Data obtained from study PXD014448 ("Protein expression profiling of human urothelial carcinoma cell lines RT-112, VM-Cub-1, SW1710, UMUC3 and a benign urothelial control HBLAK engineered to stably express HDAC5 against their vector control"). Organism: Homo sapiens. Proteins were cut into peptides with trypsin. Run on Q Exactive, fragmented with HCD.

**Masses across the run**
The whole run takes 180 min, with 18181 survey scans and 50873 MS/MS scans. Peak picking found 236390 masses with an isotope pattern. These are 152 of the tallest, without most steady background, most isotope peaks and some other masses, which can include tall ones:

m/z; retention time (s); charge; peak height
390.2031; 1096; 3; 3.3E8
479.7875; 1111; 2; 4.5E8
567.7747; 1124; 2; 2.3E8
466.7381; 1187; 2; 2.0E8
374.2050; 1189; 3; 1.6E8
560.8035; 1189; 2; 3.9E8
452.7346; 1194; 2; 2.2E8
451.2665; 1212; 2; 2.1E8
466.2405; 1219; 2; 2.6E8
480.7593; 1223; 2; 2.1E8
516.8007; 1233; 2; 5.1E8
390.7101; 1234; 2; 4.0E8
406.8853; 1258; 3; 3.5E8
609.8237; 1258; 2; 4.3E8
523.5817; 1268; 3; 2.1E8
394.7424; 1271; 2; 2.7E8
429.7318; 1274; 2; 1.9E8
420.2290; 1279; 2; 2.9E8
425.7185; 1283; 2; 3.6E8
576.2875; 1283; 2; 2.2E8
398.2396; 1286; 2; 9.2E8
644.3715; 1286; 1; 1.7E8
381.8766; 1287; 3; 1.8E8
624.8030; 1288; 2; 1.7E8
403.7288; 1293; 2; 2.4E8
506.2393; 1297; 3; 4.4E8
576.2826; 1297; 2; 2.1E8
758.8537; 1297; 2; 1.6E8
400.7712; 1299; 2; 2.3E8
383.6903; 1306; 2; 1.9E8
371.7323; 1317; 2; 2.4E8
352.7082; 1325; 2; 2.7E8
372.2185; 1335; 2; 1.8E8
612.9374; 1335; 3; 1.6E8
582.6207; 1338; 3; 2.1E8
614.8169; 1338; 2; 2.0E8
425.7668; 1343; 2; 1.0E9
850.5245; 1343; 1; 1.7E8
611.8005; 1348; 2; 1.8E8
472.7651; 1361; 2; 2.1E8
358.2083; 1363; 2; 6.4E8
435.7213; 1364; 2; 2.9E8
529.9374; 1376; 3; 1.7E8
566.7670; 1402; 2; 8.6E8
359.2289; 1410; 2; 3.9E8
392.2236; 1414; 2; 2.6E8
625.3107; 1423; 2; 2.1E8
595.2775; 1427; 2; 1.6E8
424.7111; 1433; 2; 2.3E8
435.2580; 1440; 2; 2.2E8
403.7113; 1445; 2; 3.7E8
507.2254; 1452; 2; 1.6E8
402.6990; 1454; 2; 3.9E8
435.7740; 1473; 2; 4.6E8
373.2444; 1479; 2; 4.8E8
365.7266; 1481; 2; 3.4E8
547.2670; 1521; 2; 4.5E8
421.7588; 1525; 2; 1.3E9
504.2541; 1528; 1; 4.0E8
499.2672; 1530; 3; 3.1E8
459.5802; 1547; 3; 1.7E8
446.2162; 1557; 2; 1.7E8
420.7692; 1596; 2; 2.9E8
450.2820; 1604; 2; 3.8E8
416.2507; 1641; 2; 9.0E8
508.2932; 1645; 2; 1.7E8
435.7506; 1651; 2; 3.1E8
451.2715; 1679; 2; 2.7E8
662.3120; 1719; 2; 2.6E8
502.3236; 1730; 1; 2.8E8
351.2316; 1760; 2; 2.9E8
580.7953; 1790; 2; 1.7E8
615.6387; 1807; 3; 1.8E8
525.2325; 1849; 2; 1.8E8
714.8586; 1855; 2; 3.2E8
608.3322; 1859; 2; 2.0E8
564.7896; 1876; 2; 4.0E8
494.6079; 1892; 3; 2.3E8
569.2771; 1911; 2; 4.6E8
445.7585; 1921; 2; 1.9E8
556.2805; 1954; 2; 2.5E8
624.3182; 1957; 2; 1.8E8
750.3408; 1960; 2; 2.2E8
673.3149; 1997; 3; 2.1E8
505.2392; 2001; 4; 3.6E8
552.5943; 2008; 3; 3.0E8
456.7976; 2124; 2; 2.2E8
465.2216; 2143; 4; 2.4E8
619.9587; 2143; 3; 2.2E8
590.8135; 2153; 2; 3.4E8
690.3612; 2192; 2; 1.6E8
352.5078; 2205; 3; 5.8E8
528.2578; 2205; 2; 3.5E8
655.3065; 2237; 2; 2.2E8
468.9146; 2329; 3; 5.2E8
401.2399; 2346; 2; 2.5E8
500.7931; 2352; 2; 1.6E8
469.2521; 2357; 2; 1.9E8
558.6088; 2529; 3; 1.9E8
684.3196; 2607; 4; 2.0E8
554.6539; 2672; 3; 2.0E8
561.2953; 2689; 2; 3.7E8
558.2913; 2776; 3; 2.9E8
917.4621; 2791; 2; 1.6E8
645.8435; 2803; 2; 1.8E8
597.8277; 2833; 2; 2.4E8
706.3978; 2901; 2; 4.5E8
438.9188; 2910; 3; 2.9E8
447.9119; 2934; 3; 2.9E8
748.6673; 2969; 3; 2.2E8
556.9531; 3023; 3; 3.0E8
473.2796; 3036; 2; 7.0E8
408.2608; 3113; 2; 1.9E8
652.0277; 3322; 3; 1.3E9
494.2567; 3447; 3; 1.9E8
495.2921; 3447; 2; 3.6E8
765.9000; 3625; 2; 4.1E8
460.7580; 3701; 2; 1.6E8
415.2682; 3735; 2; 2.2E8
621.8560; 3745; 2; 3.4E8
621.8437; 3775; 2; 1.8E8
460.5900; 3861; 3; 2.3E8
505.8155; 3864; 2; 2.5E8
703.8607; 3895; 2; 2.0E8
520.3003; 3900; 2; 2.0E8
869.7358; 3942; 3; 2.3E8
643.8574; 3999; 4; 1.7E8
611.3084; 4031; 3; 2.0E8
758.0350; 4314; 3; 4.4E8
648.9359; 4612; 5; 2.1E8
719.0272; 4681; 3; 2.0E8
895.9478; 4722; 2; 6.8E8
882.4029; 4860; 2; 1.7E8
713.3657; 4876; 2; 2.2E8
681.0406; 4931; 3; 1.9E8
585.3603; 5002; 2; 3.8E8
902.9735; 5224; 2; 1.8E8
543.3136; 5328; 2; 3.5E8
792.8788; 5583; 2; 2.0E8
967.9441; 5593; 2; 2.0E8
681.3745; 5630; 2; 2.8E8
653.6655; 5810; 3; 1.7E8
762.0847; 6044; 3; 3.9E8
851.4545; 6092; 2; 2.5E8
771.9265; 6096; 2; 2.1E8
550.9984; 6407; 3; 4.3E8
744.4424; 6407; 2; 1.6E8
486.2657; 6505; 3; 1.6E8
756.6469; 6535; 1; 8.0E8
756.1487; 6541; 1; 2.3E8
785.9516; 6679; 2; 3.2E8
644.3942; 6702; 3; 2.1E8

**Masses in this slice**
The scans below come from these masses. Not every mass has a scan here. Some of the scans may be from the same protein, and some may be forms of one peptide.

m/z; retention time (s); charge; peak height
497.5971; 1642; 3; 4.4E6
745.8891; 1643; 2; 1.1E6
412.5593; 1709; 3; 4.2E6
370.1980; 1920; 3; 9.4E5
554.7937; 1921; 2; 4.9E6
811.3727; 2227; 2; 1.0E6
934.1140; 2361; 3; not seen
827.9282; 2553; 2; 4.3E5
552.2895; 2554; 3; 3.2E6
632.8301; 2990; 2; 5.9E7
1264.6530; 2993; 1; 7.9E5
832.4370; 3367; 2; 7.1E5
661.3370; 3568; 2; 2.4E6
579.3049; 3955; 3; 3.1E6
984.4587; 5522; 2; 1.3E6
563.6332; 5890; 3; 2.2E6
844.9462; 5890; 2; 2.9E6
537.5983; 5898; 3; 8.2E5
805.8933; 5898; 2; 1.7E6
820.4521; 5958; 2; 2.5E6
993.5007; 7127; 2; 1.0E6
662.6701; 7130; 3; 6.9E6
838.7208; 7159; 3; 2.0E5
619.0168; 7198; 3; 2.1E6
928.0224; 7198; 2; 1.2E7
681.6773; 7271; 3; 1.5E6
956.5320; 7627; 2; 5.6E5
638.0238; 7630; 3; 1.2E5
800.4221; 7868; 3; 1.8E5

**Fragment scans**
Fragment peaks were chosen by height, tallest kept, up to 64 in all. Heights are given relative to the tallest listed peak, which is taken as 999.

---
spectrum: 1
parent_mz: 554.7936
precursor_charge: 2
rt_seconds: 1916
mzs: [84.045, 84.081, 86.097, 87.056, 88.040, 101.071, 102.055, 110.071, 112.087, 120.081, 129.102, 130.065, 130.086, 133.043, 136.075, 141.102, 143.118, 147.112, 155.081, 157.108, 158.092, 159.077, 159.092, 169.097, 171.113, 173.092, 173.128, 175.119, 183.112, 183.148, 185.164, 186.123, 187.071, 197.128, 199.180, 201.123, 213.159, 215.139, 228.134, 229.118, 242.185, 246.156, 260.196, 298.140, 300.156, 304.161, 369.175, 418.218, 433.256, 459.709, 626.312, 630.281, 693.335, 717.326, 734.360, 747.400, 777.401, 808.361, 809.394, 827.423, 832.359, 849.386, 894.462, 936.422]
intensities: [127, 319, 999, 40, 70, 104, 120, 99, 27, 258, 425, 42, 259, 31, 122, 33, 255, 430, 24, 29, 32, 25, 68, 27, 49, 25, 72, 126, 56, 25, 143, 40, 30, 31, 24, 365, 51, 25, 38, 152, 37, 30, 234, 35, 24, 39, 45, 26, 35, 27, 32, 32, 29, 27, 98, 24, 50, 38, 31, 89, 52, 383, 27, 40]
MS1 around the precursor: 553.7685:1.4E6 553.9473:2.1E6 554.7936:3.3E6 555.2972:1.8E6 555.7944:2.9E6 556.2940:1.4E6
Annotated peaks:
147.112 y1
260.196 y2
433.256 b3
734.360 b5
849.386 b6
129.102 y1-18
130.086 y1-17
242.185 y2-18
832.359 b6-17
201.123 int(DL-28)
229.118 int(DL)
84.081 K-17 immonium
86.097 L/I immonium
88.040 D immonium
112.087 R-17 immonium
136.075 Y immonium
159.092 W immonium
Putative peptide: RLYWDDLK - 0.99

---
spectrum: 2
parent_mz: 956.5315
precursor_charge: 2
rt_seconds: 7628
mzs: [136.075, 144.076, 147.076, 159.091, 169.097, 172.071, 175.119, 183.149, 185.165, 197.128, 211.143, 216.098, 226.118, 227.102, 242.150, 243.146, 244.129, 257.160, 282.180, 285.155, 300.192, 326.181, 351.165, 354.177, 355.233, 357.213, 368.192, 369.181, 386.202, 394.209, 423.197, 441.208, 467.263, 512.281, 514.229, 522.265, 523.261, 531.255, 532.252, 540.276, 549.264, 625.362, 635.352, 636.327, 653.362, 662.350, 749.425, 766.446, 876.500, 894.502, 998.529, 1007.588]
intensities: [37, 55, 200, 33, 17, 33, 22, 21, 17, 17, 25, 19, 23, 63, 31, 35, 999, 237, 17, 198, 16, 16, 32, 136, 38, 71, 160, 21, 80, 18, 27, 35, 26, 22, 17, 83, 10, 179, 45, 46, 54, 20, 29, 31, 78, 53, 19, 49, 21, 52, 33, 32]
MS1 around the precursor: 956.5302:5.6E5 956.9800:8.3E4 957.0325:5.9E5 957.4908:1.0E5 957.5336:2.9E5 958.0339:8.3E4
Annotated peaks:
147.076 y1
244.129 y2
357.213 y3
172.071 b1
285.155 b2
386.202 b3
549.264 b4
662.350 b5
226.118 y2-18
227.102 y2-17
467.263 y4-18
1007.588 y9-18
368.192 b3-18
531.255 b4-18
144.076 a1
257.160 a2
169.097 int(PA)
183.149 int(LP-28)
211.143 int(LP)
216.098 int(QS)
242.150 int(LQ)
282.180 int(LPA)
300.192 int(SVL)
354.177 int(PAGQ)
355.233 int(LLQ)
441.208 int(PAGQS)
540.276 int(PAGQSV)
136.075 Y immonium
Putative peptide: [Carbamidomethyl]-NITYLPAGQSVLLQLPQ - 0.90

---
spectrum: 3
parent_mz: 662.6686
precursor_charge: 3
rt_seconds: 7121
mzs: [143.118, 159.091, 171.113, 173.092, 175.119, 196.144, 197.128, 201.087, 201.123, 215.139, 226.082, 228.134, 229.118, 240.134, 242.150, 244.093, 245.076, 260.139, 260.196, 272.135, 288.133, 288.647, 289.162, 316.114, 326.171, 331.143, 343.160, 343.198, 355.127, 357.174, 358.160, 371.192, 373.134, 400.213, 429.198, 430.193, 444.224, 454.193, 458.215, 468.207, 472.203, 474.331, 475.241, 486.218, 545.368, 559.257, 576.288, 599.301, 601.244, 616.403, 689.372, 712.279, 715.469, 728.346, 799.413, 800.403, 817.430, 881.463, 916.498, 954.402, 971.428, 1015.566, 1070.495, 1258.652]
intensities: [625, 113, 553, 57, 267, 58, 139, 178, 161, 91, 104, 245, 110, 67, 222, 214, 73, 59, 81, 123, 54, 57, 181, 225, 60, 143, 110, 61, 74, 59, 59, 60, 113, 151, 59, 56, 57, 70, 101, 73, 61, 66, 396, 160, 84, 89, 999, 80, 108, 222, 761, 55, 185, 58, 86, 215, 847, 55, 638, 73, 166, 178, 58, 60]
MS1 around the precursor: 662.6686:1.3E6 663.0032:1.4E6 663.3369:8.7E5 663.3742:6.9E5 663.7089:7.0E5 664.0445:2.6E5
Annotated peaks:
175.119 y1
289.162 y2
475.241 y3
576.288 y4
288.647 y4^2
689.372 y5
817.430 y6
916.498 y7
1015.566 y8
1258.652 y10
171.113 b2
242.150 b3
371.192 b4
486.218 b5
599.301 b6
728.346 b7
971.428 b9
1070.495 b10
272.135 y2-17
458.215 y3-17
559.257 y4-17
799.413 y6-18
800.403 y6-17
400.213 y6-18^2
468.207 b5-18
954.402 b9-17
143.118 a2
343.198 a4
173.092 int(AE-28)
197.128 int(IT-18)
201.087 int(AE)
201.123 int(DI-28)
215.139 int(IT)
226.082 int(EN-18)
228.134 int(VQ)
229.118 int(DI)
244.093 int(EN)
245.076 int(ED)
260.139 int(TW-28)
288.133 int(TW)
316.114 int(AED)
343.160 int(NEV)
355.127 int(ENE-18)
357.174 int(IEN)
358.160 int(EDI)
373.134 int(ENE)
429.198 int(LAED)
472.203 int(DIEN)
159.091 W immonium
Putative peptide: GLAEDIENEVVQITWNR - 0.99
Probably co-isolated: IGC[Carbamidomethyl]LLSGGLDSSLVAATLLK, 3+, precursor 663.37. Ions: y2 260.196, b3 331.143, b4 444.224, y4 474.331, y5 545.368, y6 616.403, y7 715.469

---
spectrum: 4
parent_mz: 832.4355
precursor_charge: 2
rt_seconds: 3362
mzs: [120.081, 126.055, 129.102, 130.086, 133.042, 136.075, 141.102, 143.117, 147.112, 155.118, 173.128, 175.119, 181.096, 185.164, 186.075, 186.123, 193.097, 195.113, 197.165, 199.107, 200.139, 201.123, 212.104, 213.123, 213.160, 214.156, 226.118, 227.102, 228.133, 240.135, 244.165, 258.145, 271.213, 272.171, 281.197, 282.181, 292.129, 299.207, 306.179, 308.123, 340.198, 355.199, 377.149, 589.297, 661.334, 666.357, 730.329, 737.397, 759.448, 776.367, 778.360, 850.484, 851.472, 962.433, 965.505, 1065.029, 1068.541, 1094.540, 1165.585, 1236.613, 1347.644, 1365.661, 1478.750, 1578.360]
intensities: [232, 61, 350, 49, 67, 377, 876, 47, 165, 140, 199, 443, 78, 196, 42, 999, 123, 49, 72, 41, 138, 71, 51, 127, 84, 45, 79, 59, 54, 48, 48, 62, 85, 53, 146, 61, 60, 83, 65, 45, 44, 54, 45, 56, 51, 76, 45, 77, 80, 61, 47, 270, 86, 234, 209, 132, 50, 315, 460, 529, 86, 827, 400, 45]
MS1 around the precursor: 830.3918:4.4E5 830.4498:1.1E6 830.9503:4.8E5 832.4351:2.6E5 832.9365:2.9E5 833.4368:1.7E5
Annotated peaks:
175.119 y1
666.357 y5
737.397 y6
850.484 y7
965.505 y8
1094.540 y9
1165.585 y10
1236.613 y11
1365.661 y12
1478.750 y13
186.123 b1
299.207 b2
1347.644 y12-18
281.197 b2-18
282.181 b2-17
271.213 a2
173.128 int(LS-28)
201.123 int(LS)
292.129 int(YQ)
136.075 Y immonium
Putative peptide: [Carbamidomethyl]-KLEAAEDIAYQLSR - 0.70; alternatively K[Carbamidomethyl]LEAAEDIAYQLSR - 0.20

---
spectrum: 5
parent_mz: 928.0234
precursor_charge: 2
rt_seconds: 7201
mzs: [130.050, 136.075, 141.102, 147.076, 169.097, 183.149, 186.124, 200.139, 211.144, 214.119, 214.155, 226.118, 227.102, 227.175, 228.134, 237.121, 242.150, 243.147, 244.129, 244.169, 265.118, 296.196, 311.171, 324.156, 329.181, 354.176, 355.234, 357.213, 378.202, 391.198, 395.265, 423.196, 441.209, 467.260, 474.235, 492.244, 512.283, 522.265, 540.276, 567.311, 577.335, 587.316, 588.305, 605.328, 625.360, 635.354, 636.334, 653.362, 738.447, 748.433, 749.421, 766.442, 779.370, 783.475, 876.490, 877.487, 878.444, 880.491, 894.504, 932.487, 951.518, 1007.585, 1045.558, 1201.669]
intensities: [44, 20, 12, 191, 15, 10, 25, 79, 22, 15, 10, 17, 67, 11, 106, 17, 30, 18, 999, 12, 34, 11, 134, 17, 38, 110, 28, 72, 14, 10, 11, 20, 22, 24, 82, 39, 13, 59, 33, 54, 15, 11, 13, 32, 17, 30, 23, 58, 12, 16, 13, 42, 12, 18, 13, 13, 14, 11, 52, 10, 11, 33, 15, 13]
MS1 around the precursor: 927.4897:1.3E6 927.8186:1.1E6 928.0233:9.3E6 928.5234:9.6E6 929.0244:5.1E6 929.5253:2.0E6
Compared with scan 2, this peptide measures about 57.02 Da lighter. The peaks in common include scan 2's y1, y2 and y3. Moved by the same mass: that scan's b2 to 228.134, b3 to 329.181, b4 to 492.244, b5 to 605.328.
Annotated peaks:
147.076 y1
244.129 y2
357.213 y3
228.134 b2
329.181 b3
492.244 b4
605.328 b5
130.050 y1-17
226.118 y2-18
227.102 y2-17
467.260 y4-18
1007.585 y9-18
311.171 b3-18
474.235 b4-18
587.316 b5-18
588.305 b5-17
200.139 a2
577.335 a5
141.102 int(PA-28)
169.097 int(PA)
183.149 int(LP-28)
211.144 int(LP)
214.155 int(LQ-28)
227.175 int(LL)
237.121 int(TY-28)
242.150 int(LQ)
265.118 int(TY)
354.176 int(PAGQ)
355.234 int(LLQ)
378.202 int(ITY)
441.209 int(PAGQS)
540.276 int(PAGQSV)
136.075 Y immonium
Putative peptide: NITYLPAGQSVLLQLPQ - 0.90

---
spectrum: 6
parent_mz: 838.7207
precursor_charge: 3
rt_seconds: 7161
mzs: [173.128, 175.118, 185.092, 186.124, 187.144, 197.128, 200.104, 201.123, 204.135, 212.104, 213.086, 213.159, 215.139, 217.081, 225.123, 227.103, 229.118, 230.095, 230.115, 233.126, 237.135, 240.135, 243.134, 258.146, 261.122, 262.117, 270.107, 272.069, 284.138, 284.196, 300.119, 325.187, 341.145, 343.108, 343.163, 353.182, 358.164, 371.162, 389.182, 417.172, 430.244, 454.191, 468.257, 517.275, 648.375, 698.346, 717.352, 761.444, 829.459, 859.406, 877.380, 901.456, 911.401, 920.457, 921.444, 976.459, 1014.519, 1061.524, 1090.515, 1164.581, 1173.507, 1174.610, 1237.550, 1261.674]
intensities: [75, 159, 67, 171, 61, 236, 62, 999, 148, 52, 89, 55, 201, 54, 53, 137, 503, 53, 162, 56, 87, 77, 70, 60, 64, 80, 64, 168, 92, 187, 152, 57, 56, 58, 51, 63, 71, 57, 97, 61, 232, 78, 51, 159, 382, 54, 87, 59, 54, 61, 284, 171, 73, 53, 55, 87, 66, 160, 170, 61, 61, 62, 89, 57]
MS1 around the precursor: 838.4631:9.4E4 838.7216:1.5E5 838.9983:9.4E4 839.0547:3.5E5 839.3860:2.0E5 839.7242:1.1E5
Annotated peaks:
430.244 y3
517.275 y4
717.352 y6
877.380 y7
976.459 y8
1090.515 y9
1237.550 y10
229.118 b2
358.164 b3
920.457 y16-18^2
201.123 a2
300.119 int(PSD)
Putative peptide: DLEPSDATYTALFNVC[Carbamidomethyl]AESPWK - 0.90

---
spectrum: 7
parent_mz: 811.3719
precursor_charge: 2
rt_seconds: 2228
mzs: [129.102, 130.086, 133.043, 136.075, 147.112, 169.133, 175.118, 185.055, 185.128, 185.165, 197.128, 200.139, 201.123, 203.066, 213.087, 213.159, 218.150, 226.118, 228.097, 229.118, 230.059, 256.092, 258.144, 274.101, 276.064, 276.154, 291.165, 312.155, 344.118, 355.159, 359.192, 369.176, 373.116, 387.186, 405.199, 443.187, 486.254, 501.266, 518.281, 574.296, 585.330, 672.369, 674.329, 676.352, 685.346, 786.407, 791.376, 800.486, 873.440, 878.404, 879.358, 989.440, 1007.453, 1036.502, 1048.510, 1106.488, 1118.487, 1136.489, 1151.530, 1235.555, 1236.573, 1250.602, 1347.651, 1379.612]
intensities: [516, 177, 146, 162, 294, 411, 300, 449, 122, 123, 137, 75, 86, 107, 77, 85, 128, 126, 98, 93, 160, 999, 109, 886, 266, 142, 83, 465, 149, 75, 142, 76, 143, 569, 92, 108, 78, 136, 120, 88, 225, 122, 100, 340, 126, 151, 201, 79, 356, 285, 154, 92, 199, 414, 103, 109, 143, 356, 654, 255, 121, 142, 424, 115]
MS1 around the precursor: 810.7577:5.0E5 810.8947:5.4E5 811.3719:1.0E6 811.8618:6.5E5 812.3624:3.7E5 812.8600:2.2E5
Annotated peaks:
147.112 y1
276.154 y2
405.199 y3
518.281 y4
676.352 y6
791.376 y7
878.404 y8
1007.453 y9
1136.489 y10
1235.555 y11
203.066 b2
274.101 b3
387.186 b4
486.254 b5
129.102 y1-18
130.086 y1-17
258.144 y2-18
989.440 y9-18
1118.487 y10-18
185.055 b2-18
256.092 b3-18
369.176 b4-18
359.192 a4
185.128 int(AL)
185.165 int(LV-28)
201.123 int(VE-28)
213.159 int(LV)
229.118 int(VE)
Putative peptide: DSALVEESN[Deamidated]GTLEEK - 0.99

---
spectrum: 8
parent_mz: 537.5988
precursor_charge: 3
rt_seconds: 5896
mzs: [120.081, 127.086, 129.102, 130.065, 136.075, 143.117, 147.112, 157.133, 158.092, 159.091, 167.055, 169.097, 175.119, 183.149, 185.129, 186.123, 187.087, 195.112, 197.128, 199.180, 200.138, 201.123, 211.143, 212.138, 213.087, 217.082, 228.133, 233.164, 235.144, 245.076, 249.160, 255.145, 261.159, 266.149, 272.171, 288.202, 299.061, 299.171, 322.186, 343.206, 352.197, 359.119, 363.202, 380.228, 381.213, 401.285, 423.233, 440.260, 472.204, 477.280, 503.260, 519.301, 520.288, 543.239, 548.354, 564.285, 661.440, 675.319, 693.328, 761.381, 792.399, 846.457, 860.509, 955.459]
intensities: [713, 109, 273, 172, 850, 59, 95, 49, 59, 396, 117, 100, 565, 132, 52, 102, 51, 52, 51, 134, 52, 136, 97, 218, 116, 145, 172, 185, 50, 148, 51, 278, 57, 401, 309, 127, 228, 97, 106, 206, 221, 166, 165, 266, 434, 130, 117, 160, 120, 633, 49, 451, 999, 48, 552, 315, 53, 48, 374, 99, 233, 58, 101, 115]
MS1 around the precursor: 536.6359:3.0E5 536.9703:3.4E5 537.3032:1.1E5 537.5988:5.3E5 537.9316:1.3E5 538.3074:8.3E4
Annotated peaks:
175.119 y1
322.186 y2
564.285 y4
693.328 y5
792.399 y6
955.459 y7
245.076 b2
359.119 b3
472.204 b4
543.239 b5
158.092 y1-17
675.319 y5-18
217.082 a2
299.171 int(NLA)
120.081 F immonium
136.075 Y immonium
Putative peptide: DENLALYVENQFR - 0.99

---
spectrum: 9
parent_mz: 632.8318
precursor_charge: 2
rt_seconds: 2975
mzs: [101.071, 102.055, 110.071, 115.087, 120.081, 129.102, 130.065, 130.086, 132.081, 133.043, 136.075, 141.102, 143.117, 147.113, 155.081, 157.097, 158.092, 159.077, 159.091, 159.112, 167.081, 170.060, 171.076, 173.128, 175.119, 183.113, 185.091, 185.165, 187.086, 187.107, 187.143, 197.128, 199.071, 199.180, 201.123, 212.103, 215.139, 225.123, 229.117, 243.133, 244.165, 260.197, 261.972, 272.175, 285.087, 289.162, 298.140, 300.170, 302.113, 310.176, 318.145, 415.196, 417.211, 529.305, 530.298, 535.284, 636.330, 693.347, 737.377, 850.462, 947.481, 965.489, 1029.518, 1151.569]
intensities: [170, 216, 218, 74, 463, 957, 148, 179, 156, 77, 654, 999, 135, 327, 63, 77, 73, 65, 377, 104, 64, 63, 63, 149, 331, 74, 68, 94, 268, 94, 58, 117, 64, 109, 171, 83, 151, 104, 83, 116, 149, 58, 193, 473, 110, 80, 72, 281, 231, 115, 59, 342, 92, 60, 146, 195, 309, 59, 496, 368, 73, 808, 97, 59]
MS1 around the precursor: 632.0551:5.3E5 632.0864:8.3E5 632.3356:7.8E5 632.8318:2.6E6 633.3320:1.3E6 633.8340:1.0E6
Annotated peaks:
175.119 y1
535.284 y5
636.330 y6
737.377 y7
850.462 y8
965.489 y9
1151.569 y10
300.170 b2
415.196 b3
158.092 y1-17
947.481 y9-18
272.175 a2
159.091 W immonium
Putative peptide: LWDLTTGTTTR - 0.99

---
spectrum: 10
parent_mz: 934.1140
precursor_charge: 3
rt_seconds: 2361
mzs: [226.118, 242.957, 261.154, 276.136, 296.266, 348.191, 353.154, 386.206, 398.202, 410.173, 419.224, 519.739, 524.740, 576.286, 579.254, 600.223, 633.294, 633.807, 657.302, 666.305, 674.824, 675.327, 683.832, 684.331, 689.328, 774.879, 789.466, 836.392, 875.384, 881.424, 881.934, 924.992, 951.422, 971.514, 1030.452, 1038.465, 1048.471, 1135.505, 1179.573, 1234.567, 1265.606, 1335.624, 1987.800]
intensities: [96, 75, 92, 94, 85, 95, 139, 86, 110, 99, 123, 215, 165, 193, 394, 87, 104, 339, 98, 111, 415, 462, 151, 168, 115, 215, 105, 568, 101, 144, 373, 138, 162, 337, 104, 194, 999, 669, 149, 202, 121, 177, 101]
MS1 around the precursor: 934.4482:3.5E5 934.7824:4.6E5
Annotated peaks:
261.154 y3
348.191 y4
419.224 y5
579.254 y6
836.392 y9
951.422 y10
1048.471 y11
524.740 y11^2
1135.505 y12
1234.567 y13
1335.624 y14
881.934 y18^2
353.154 b3
1038.465 b9
519.739 b9^2
576.286 b10^2
1265.606 b11
633.294 b11^2
683.832 b12^2
1030.452 y11-18
674.824 b12-18^2
675.327 b12-17^2
774.879 b14-18^2
684.331 b12^2+i
Putative peptide: TNHIGH[Carbamidomethyl]TGYLNTVTVSPDGSLC[Carbamidomethyl]ASGGK - 0.35; alternatively [Carbamidomethyl]-TNHIGHTGYLNTVTVSPDGSLC[Carbamidomethyl]ASGGK - 0.10; alternatively TNH[Carbamidomethyl]IGHTGYLNTVTVSPDGSLC[Carbamidomethyl]ASGGK - 0.05

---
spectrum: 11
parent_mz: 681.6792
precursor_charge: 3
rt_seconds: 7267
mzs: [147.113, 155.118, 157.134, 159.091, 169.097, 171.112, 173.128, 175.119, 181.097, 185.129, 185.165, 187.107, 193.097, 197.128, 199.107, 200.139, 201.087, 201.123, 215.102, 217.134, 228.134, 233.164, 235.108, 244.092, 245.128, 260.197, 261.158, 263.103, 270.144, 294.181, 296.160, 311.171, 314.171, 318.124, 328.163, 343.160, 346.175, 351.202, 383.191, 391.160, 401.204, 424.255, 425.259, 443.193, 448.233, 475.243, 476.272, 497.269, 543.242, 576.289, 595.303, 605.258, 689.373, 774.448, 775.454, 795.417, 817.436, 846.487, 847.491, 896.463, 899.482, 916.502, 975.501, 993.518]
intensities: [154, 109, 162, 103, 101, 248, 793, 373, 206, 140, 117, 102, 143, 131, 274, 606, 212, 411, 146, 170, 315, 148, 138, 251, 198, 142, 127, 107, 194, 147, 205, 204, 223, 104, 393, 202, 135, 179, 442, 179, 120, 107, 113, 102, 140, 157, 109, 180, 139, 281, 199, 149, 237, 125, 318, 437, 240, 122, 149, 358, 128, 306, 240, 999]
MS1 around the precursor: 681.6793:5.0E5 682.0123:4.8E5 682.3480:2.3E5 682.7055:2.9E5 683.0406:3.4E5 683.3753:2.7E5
Compared with scan 3, this peptide measures about 57.03 Da heavier. Shared peaks include that scan's y1, y3, y4, y5, y6 and y7. Moved by the same mass: scan 3's b5 to 543.242.
Annotated peaks:
175.119 y1
475.243 y3
576.289 y4
689.373 y5
817.436 y6
916.502 y7
228.134 b2
543.242 b5
899.482 y7-17
200.139 a2
296.160 int(LAE-18)
314.171 int(LAE)
343.160 int(NEV)
159.091 W immonium
Putative peptide: [Carbamidomethyl]-GLAEDIENEVVQITWNR - 0.75; alternatively VDQFDPFTVPTISFIC[Carbamidomethyl]R picked at isotope +1 - 0.15

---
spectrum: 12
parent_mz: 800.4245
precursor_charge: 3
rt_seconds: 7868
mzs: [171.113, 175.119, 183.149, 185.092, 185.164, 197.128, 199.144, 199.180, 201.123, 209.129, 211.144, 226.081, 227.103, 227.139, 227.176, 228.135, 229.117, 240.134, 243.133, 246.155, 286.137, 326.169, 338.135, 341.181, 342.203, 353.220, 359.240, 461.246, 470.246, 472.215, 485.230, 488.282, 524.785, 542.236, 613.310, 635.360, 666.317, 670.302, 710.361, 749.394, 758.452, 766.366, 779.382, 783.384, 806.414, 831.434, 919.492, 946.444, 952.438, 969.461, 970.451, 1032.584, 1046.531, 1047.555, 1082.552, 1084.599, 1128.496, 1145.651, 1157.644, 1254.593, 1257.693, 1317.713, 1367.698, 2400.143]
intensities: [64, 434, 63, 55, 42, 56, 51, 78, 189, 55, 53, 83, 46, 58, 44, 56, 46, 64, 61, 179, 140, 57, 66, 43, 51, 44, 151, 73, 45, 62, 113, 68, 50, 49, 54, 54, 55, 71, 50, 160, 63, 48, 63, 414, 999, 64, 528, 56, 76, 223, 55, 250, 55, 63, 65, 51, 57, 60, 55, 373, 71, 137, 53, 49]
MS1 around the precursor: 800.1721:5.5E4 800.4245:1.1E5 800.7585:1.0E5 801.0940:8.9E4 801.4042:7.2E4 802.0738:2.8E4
Annotated peaks:
175.119 y1
359.240 y3
488.282 y4
749.394 y6
806.414 y7
919.492 y8
1032.584 y9
1317.713 y12
211.144 b2
470.246 b4
783.384 b7
969.461 b8
1082.552 b9
1254.593 b11
952.438 b8-17
183.149 a2
171.113 int(LG)
199.180 int(IL-28)
201.123 int(DI-28)
227.176 int(IL)
229.117 int(DI)
286.137 int(LGD)
342.203 int(DIL)
542.236 int(PC[Carbamidomethyl]VNA)
670.302 int(PC[Carbamidomethyl]VNAQ)
Putative peptide: IPC[Carbamidomethyl]VNAQWLGDILLGNFEALR - 0.98

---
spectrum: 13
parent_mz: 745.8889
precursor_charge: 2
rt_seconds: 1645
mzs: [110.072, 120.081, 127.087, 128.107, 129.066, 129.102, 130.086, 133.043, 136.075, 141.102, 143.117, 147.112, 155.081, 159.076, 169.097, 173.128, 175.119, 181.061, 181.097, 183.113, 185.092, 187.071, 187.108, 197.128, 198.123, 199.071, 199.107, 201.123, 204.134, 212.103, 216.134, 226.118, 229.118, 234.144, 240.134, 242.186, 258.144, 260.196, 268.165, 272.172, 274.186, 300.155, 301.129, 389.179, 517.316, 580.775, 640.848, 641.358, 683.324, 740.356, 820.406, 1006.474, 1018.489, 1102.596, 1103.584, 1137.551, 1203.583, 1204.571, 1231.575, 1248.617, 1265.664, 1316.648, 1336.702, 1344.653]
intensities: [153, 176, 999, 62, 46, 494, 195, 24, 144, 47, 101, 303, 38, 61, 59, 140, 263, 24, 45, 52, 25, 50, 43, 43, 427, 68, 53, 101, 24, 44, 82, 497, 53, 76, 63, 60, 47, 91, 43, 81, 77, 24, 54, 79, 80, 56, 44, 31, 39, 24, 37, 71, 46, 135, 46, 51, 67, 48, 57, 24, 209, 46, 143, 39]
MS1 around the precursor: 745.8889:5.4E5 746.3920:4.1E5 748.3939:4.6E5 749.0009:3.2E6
Annotated peaks:
147.112 y1
260.196 y2
1102.596 y9
1265.664 y10
1336.702 y11
155.081 b1
226.118 b2
389.179 b3
820.406 b6
580.775 b9^2
1231.575 b10
1344.653 b11
129.102 y1-18
130.086 y1-17
242.186 y2-18
1248.617 y10-17
127.087 a1
198.123 a2
1203.583 a10
120.081 F immonium
136.075 Y immonium
Putative peptide: [Carbamidomethyl]-PAYFQRPENALK - 0.85

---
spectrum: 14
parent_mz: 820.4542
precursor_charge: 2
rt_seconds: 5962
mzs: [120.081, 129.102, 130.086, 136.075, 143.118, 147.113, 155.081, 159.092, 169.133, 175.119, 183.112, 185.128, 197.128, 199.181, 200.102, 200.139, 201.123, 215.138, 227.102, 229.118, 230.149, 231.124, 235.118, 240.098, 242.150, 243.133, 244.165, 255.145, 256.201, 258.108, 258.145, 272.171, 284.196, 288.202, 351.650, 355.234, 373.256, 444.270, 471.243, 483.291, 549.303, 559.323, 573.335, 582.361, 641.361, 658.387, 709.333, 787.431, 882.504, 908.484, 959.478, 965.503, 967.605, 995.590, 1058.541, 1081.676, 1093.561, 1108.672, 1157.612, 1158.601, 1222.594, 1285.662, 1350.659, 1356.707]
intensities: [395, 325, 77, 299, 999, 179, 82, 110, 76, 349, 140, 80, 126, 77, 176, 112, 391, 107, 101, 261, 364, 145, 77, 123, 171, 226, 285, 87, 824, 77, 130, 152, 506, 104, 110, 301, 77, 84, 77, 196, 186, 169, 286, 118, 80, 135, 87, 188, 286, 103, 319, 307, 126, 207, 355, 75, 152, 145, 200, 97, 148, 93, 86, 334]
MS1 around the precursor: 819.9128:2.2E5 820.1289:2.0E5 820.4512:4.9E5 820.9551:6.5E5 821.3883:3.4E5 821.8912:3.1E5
Annotated peaks:
175.119 y1
272.171 y2
573.335 y5
787.431 y7
959.478 y9
1058.541 y10
1157.612 y11
1285.662 y12
1356.707 y13
284.196 b2
355.234 b3
483.291 b4
582.361 b5
255.145 y2-17
143.118 a1
256.201 a2
183.112 int(SL-18)
185.128 int(LA)
200.102 int(AQ)
201.123 int(SL)
Putative peptide: [Carbamidomethyl]-ILAQVVGDVDTSLPR - 0.65

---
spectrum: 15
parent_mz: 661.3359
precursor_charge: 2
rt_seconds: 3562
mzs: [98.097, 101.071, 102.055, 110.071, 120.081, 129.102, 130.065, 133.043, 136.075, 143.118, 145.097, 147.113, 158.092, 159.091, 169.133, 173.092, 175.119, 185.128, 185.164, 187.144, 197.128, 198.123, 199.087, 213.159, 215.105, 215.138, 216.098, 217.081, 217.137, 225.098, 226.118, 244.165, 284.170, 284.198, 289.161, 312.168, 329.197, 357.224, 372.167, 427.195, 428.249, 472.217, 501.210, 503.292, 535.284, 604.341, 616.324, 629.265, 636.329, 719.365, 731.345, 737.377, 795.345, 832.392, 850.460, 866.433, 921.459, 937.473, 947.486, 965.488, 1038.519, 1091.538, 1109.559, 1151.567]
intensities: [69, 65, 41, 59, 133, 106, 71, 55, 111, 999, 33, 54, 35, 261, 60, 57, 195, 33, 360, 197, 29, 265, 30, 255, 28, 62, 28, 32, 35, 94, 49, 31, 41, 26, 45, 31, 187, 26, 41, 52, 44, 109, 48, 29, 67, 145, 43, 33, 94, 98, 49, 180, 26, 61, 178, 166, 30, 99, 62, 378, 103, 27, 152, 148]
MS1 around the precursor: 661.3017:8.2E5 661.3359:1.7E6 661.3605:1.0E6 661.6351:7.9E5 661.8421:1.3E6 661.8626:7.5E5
Compared with scan 9, the neutral mass is about 57.01 Da heavier. The peaks in common include that scan's y1, y5, y6, y7, y8, y9 and y10.
Annotated peaks:
175.119 y1
535.284 y5
636.329 y6
737.377 y7
850.460 y8
965.488 y9
1151.567 y10
472.217 b3
158.092 y1-17
719.365 y7-18
947.486 y9-18
143.118 a1
329.197 a2
187.144 int(LT-28)
197.128 int(LT-18)
215.138 int(LT)
159.091 W immonium
Putative peptide: [Carbamidomethyl]-LWDLTTGTTTR - 0.85

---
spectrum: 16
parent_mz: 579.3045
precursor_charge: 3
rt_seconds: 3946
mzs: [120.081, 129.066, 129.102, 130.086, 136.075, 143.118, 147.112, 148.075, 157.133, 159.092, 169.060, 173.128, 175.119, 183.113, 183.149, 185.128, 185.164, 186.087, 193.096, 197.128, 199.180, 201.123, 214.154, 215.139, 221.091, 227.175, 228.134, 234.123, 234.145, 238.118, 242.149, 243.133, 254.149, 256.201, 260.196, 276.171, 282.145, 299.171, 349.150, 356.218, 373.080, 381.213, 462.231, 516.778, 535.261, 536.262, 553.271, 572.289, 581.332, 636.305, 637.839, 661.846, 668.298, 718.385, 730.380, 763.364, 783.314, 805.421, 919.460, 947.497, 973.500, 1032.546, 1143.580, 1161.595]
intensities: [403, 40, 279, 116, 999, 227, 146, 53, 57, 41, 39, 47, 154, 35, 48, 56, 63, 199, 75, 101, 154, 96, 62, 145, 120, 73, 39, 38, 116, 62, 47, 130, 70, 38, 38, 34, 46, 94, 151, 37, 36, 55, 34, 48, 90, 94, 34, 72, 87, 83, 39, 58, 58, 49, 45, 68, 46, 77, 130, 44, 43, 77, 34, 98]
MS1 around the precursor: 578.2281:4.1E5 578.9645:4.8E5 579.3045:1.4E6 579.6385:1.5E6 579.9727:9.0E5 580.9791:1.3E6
Annotated peaks:
147.112 y1
234.145 y2
381.213 y3
581.332 y5
718.385 y6
805.421 y7
919.460 y8
1032.546 y9
516.778 y9^2
1161.595 y10
637.839 y11^2
221.091 b2
349.150 b3
462.231 b4
129.102 y1-18
130.086 y1-17
1143.580 y10-18
572.289 y10-18^2
193.096 a2
173.128 int(SL-28)
183.113 int(SL-18)
186.087 int(GQ)
199.180 int(LI-28)
201.123 int(SL)
214.154 int(QL-28)
215.139 int(IE-28)
227.175 int(LI)
228.134 int(IN)
242.149 int(QL)
243.133 int(IE)
299.171 int(GQL)
356.218 int(LIE)
120.081 F immonium
136.075 Y immonium
Putative peptide: YGQLIEINSHSLFSK - 0.99

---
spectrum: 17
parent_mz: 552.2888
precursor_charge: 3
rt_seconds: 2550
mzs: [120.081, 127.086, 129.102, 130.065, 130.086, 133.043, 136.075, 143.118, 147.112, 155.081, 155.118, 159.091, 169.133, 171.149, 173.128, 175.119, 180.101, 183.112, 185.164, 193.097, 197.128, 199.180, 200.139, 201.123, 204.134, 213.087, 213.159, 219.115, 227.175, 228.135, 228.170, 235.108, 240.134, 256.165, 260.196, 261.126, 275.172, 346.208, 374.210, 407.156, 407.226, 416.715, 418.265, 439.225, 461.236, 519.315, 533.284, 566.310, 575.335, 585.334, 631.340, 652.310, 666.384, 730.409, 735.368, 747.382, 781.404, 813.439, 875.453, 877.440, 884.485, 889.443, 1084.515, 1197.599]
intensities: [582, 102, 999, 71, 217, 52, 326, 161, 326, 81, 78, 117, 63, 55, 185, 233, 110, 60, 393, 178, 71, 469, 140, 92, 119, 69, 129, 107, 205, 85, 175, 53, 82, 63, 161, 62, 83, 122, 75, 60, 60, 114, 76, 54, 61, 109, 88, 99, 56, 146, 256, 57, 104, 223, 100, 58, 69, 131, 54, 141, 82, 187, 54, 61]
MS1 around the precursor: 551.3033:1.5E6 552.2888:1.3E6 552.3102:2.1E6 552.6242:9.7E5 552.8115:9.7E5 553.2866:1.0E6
Annotated peaks:
147.112 y1
260.196 y2
418.265 y4
519.315 y5
666.384 y6
781.404 y7
1084.515 y10
1197.599 y11
201.123 b2
129.102 y1-18
130.086 y1-17
183.112 b2-18
173.128 a2
120.081 F immonium
Putative peptide: LSEKLDSTDFTGTIK - 0.99

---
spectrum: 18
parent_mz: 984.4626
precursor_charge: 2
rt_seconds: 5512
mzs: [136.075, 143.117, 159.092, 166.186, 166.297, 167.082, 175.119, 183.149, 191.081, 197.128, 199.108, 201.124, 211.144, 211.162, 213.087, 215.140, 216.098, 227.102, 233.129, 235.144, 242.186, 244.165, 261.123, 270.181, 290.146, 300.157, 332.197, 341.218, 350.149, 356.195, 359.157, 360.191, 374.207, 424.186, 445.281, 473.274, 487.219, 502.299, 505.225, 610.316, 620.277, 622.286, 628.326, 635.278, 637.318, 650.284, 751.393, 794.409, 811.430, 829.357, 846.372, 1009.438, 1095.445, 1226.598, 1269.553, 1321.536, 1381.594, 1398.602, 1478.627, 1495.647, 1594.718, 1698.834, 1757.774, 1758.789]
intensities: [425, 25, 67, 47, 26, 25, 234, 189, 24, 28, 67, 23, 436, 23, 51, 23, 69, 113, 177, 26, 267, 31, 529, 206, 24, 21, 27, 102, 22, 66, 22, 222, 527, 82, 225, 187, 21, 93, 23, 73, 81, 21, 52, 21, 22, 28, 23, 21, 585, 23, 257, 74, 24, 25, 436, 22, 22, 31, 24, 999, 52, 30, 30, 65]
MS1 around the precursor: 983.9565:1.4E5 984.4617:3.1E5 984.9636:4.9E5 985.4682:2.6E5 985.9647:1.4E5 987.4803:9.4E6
Annotated peaks:
175.119 y1
290.146 y2
620.277 y5
846.372 y7
1009.438 y8
505.225 y8^2
1269.553 y10
635.278 y10^2
1398.602 y11
1495.647 y12
1594.718 y13
1757.774 y14
211.144 b2
374.207 b3
473.274 b4
1478.627 y12-17
356.195 b3-18
183.149 a2
445.281 a4
197.128 int(VP)
199.108 int(PE-28)
227.102 int(PE)
233.129 int(PY-28)
261.123 int(PY)
360.191 int(PYV)
424.186 int(PYY)
487.219 int(PEPY)
650.284 int(PEPYY)
136.075 Y immonium
159.092 W immonium
Putative peptide: LPYVPEPYYPESGWDR - 0.99

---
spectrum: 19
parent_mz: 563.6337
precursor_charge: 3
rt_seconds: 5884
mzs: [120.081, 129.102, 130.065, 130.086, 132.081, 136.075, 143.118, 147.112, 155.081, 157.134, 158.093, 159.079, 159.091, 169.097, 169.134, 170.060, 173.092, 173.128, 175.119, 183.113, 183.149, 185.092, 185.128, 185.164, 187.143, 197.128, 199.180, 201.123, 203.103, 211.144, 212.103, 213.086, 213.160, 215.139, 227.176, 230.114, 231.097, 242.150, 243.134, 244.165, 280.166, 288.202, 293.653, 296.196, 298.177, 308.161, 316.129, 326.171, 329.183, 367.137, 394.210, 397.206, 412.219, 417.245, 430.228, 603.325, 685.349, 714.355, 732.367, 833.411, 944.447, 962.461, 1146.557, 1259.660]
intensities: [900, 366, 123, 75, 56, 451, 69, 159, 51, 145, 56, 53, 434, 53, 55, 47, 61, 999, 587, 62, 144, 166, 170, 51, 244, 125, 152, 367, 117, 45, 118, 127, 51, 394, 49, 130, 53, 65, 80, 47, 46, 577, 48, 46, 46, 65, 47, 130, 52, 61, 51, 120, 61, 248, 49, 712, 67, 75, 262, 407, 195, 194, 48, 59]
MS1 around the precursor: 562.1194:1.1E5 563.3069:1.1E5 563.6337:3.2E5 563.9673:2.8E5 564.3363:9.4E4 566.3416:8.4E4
Annotated peaks:
175.119 y1
288.202 y2
417.245 y3
603.325 y4
732.367 y5
833.411 y6
962.461 y7
1259.660 y10
201.123 b2
329.183 b3
430.228 b4
158.093 y1-17
293.653 y4-17^2
714.355 y5-18
944.447 y7-18
183.113 b2-18
412.219 b4-18
173.128 a2
157.134 int(LA-28)
185.128 int(LA)
187.143 int(TL-28)
197.128 int(TL-18)
203.103 int(ET-28)
212.103 int(QT-18)
213.086 int(ET-18)
215.139 int(TL)
230.114 int(QT)
231.097 int(ET)
242.150 int(LQ)
243.134 int(LE)
316.129 int(EW)
159.091 W immonium
Putative peptide: SLQTLALETEWELR - 0.99

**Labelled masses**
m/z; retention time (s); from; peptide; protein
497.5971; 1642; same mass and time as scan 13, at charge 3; [Carbamidomethyl]-PAYFQRPENALK; EIF3A
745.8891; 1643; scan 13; [Carbamidomethyl]-PAYFQRPENALK; EIF3A
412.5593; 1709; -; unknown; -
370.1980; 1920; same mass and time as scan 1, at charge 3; RLYWDDLK; TFRC
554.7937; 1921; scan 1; RLYWDDLK; TFRC
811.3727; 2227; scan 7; DSALVEESN[Deamidated]GTLEEK; TRMT6
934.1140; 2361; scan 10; TNHIGH[Carbamidomethyl]TGYLNTVTVSPDGSLC[Carbamidomethyl]ASGGK (only a guess); RACK1, if the peptide is right
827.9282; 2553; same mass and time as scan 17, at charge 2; LSEKLDSTDFTGTIK; TFRC
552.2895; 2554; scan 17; LSEKLDSTDFTGTIK; TFRC
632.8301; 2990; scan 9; LWDLTTGTTTR; RACK1
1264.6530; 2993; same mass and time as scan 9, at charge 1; LWDLTTGTTTR; RACK1
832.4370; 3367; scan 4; [Carbamidomethyl]-KLEAAEDIAYQLSR (site uncertain); PHB1
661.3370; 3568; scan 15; [Carbamidomethyl]-LWDLTTGTTTR; RACK1
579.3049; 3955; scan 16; YGQLIEINSHSLFSK; TRIP13
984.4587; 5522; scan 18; LPYVPEPYYPESGWDR; TIMMDC1
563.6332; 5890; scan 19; SLQTLALETEWELR; EMC1
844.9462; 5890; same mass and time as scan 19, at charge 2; SLQTLALETEWELR; EMC1
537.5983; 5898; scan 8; DENLALYVENQFR; TFRC
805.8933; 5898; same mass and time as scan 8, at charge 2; DENLALYVENQFR; TFRC
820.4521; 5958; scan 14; [Carbamidomethyl]-ILAQVVGDVDTSLPR (uncertain); EFTUD2, if the peptide is right
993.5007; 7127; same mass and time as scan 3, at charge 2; GLAEDIENEVVQITWNR; EFTUD2
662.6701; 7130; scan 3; GLAEDIENEVVQITWNR; EFTUD2
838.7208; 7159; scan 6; DLEPSDATYTALFNVC[Carbamidomethyl]AESPWK; PTCD1
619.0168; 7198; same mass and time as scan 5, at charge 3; NITYLPAGQSVLLQLPQ; PHB1
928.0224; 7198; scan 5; NITYLPAGQSVLLQLPQ; PHB1
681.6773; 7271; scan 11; [Carbamidomethyl]-GLAEDIENEVVQITWNR (uncertain); EFTUD2, if the peptide is right
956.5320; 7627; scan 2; [Carbamidomethyl]-NITYLPAGQSVLLQLPQ; PHB1
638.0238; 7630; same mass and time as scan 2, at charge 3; [Carbamidomethyl]-NITYLPAGQSVLLQLPQ; PHB1
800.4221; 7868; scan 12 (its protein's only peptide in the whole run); IPC[Carbamidomethyl]VNAQWLGDILLGNFEALR; PAXIP1 (rests on one peptide)

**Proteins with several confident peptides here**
- Scans 1, 8 and 17: 3 peptides of Transferrin receptor protein 1 (TFRC, P02786). These scans cover residues 121-128, 131-145 and 162-174 of its 760 residues.
- Scans 2, 4 and 5: 2 peptides of Prohibitin 1 (PHB1, P35232). These scans cover residues 240-253 and 256-272 of its 272 residues.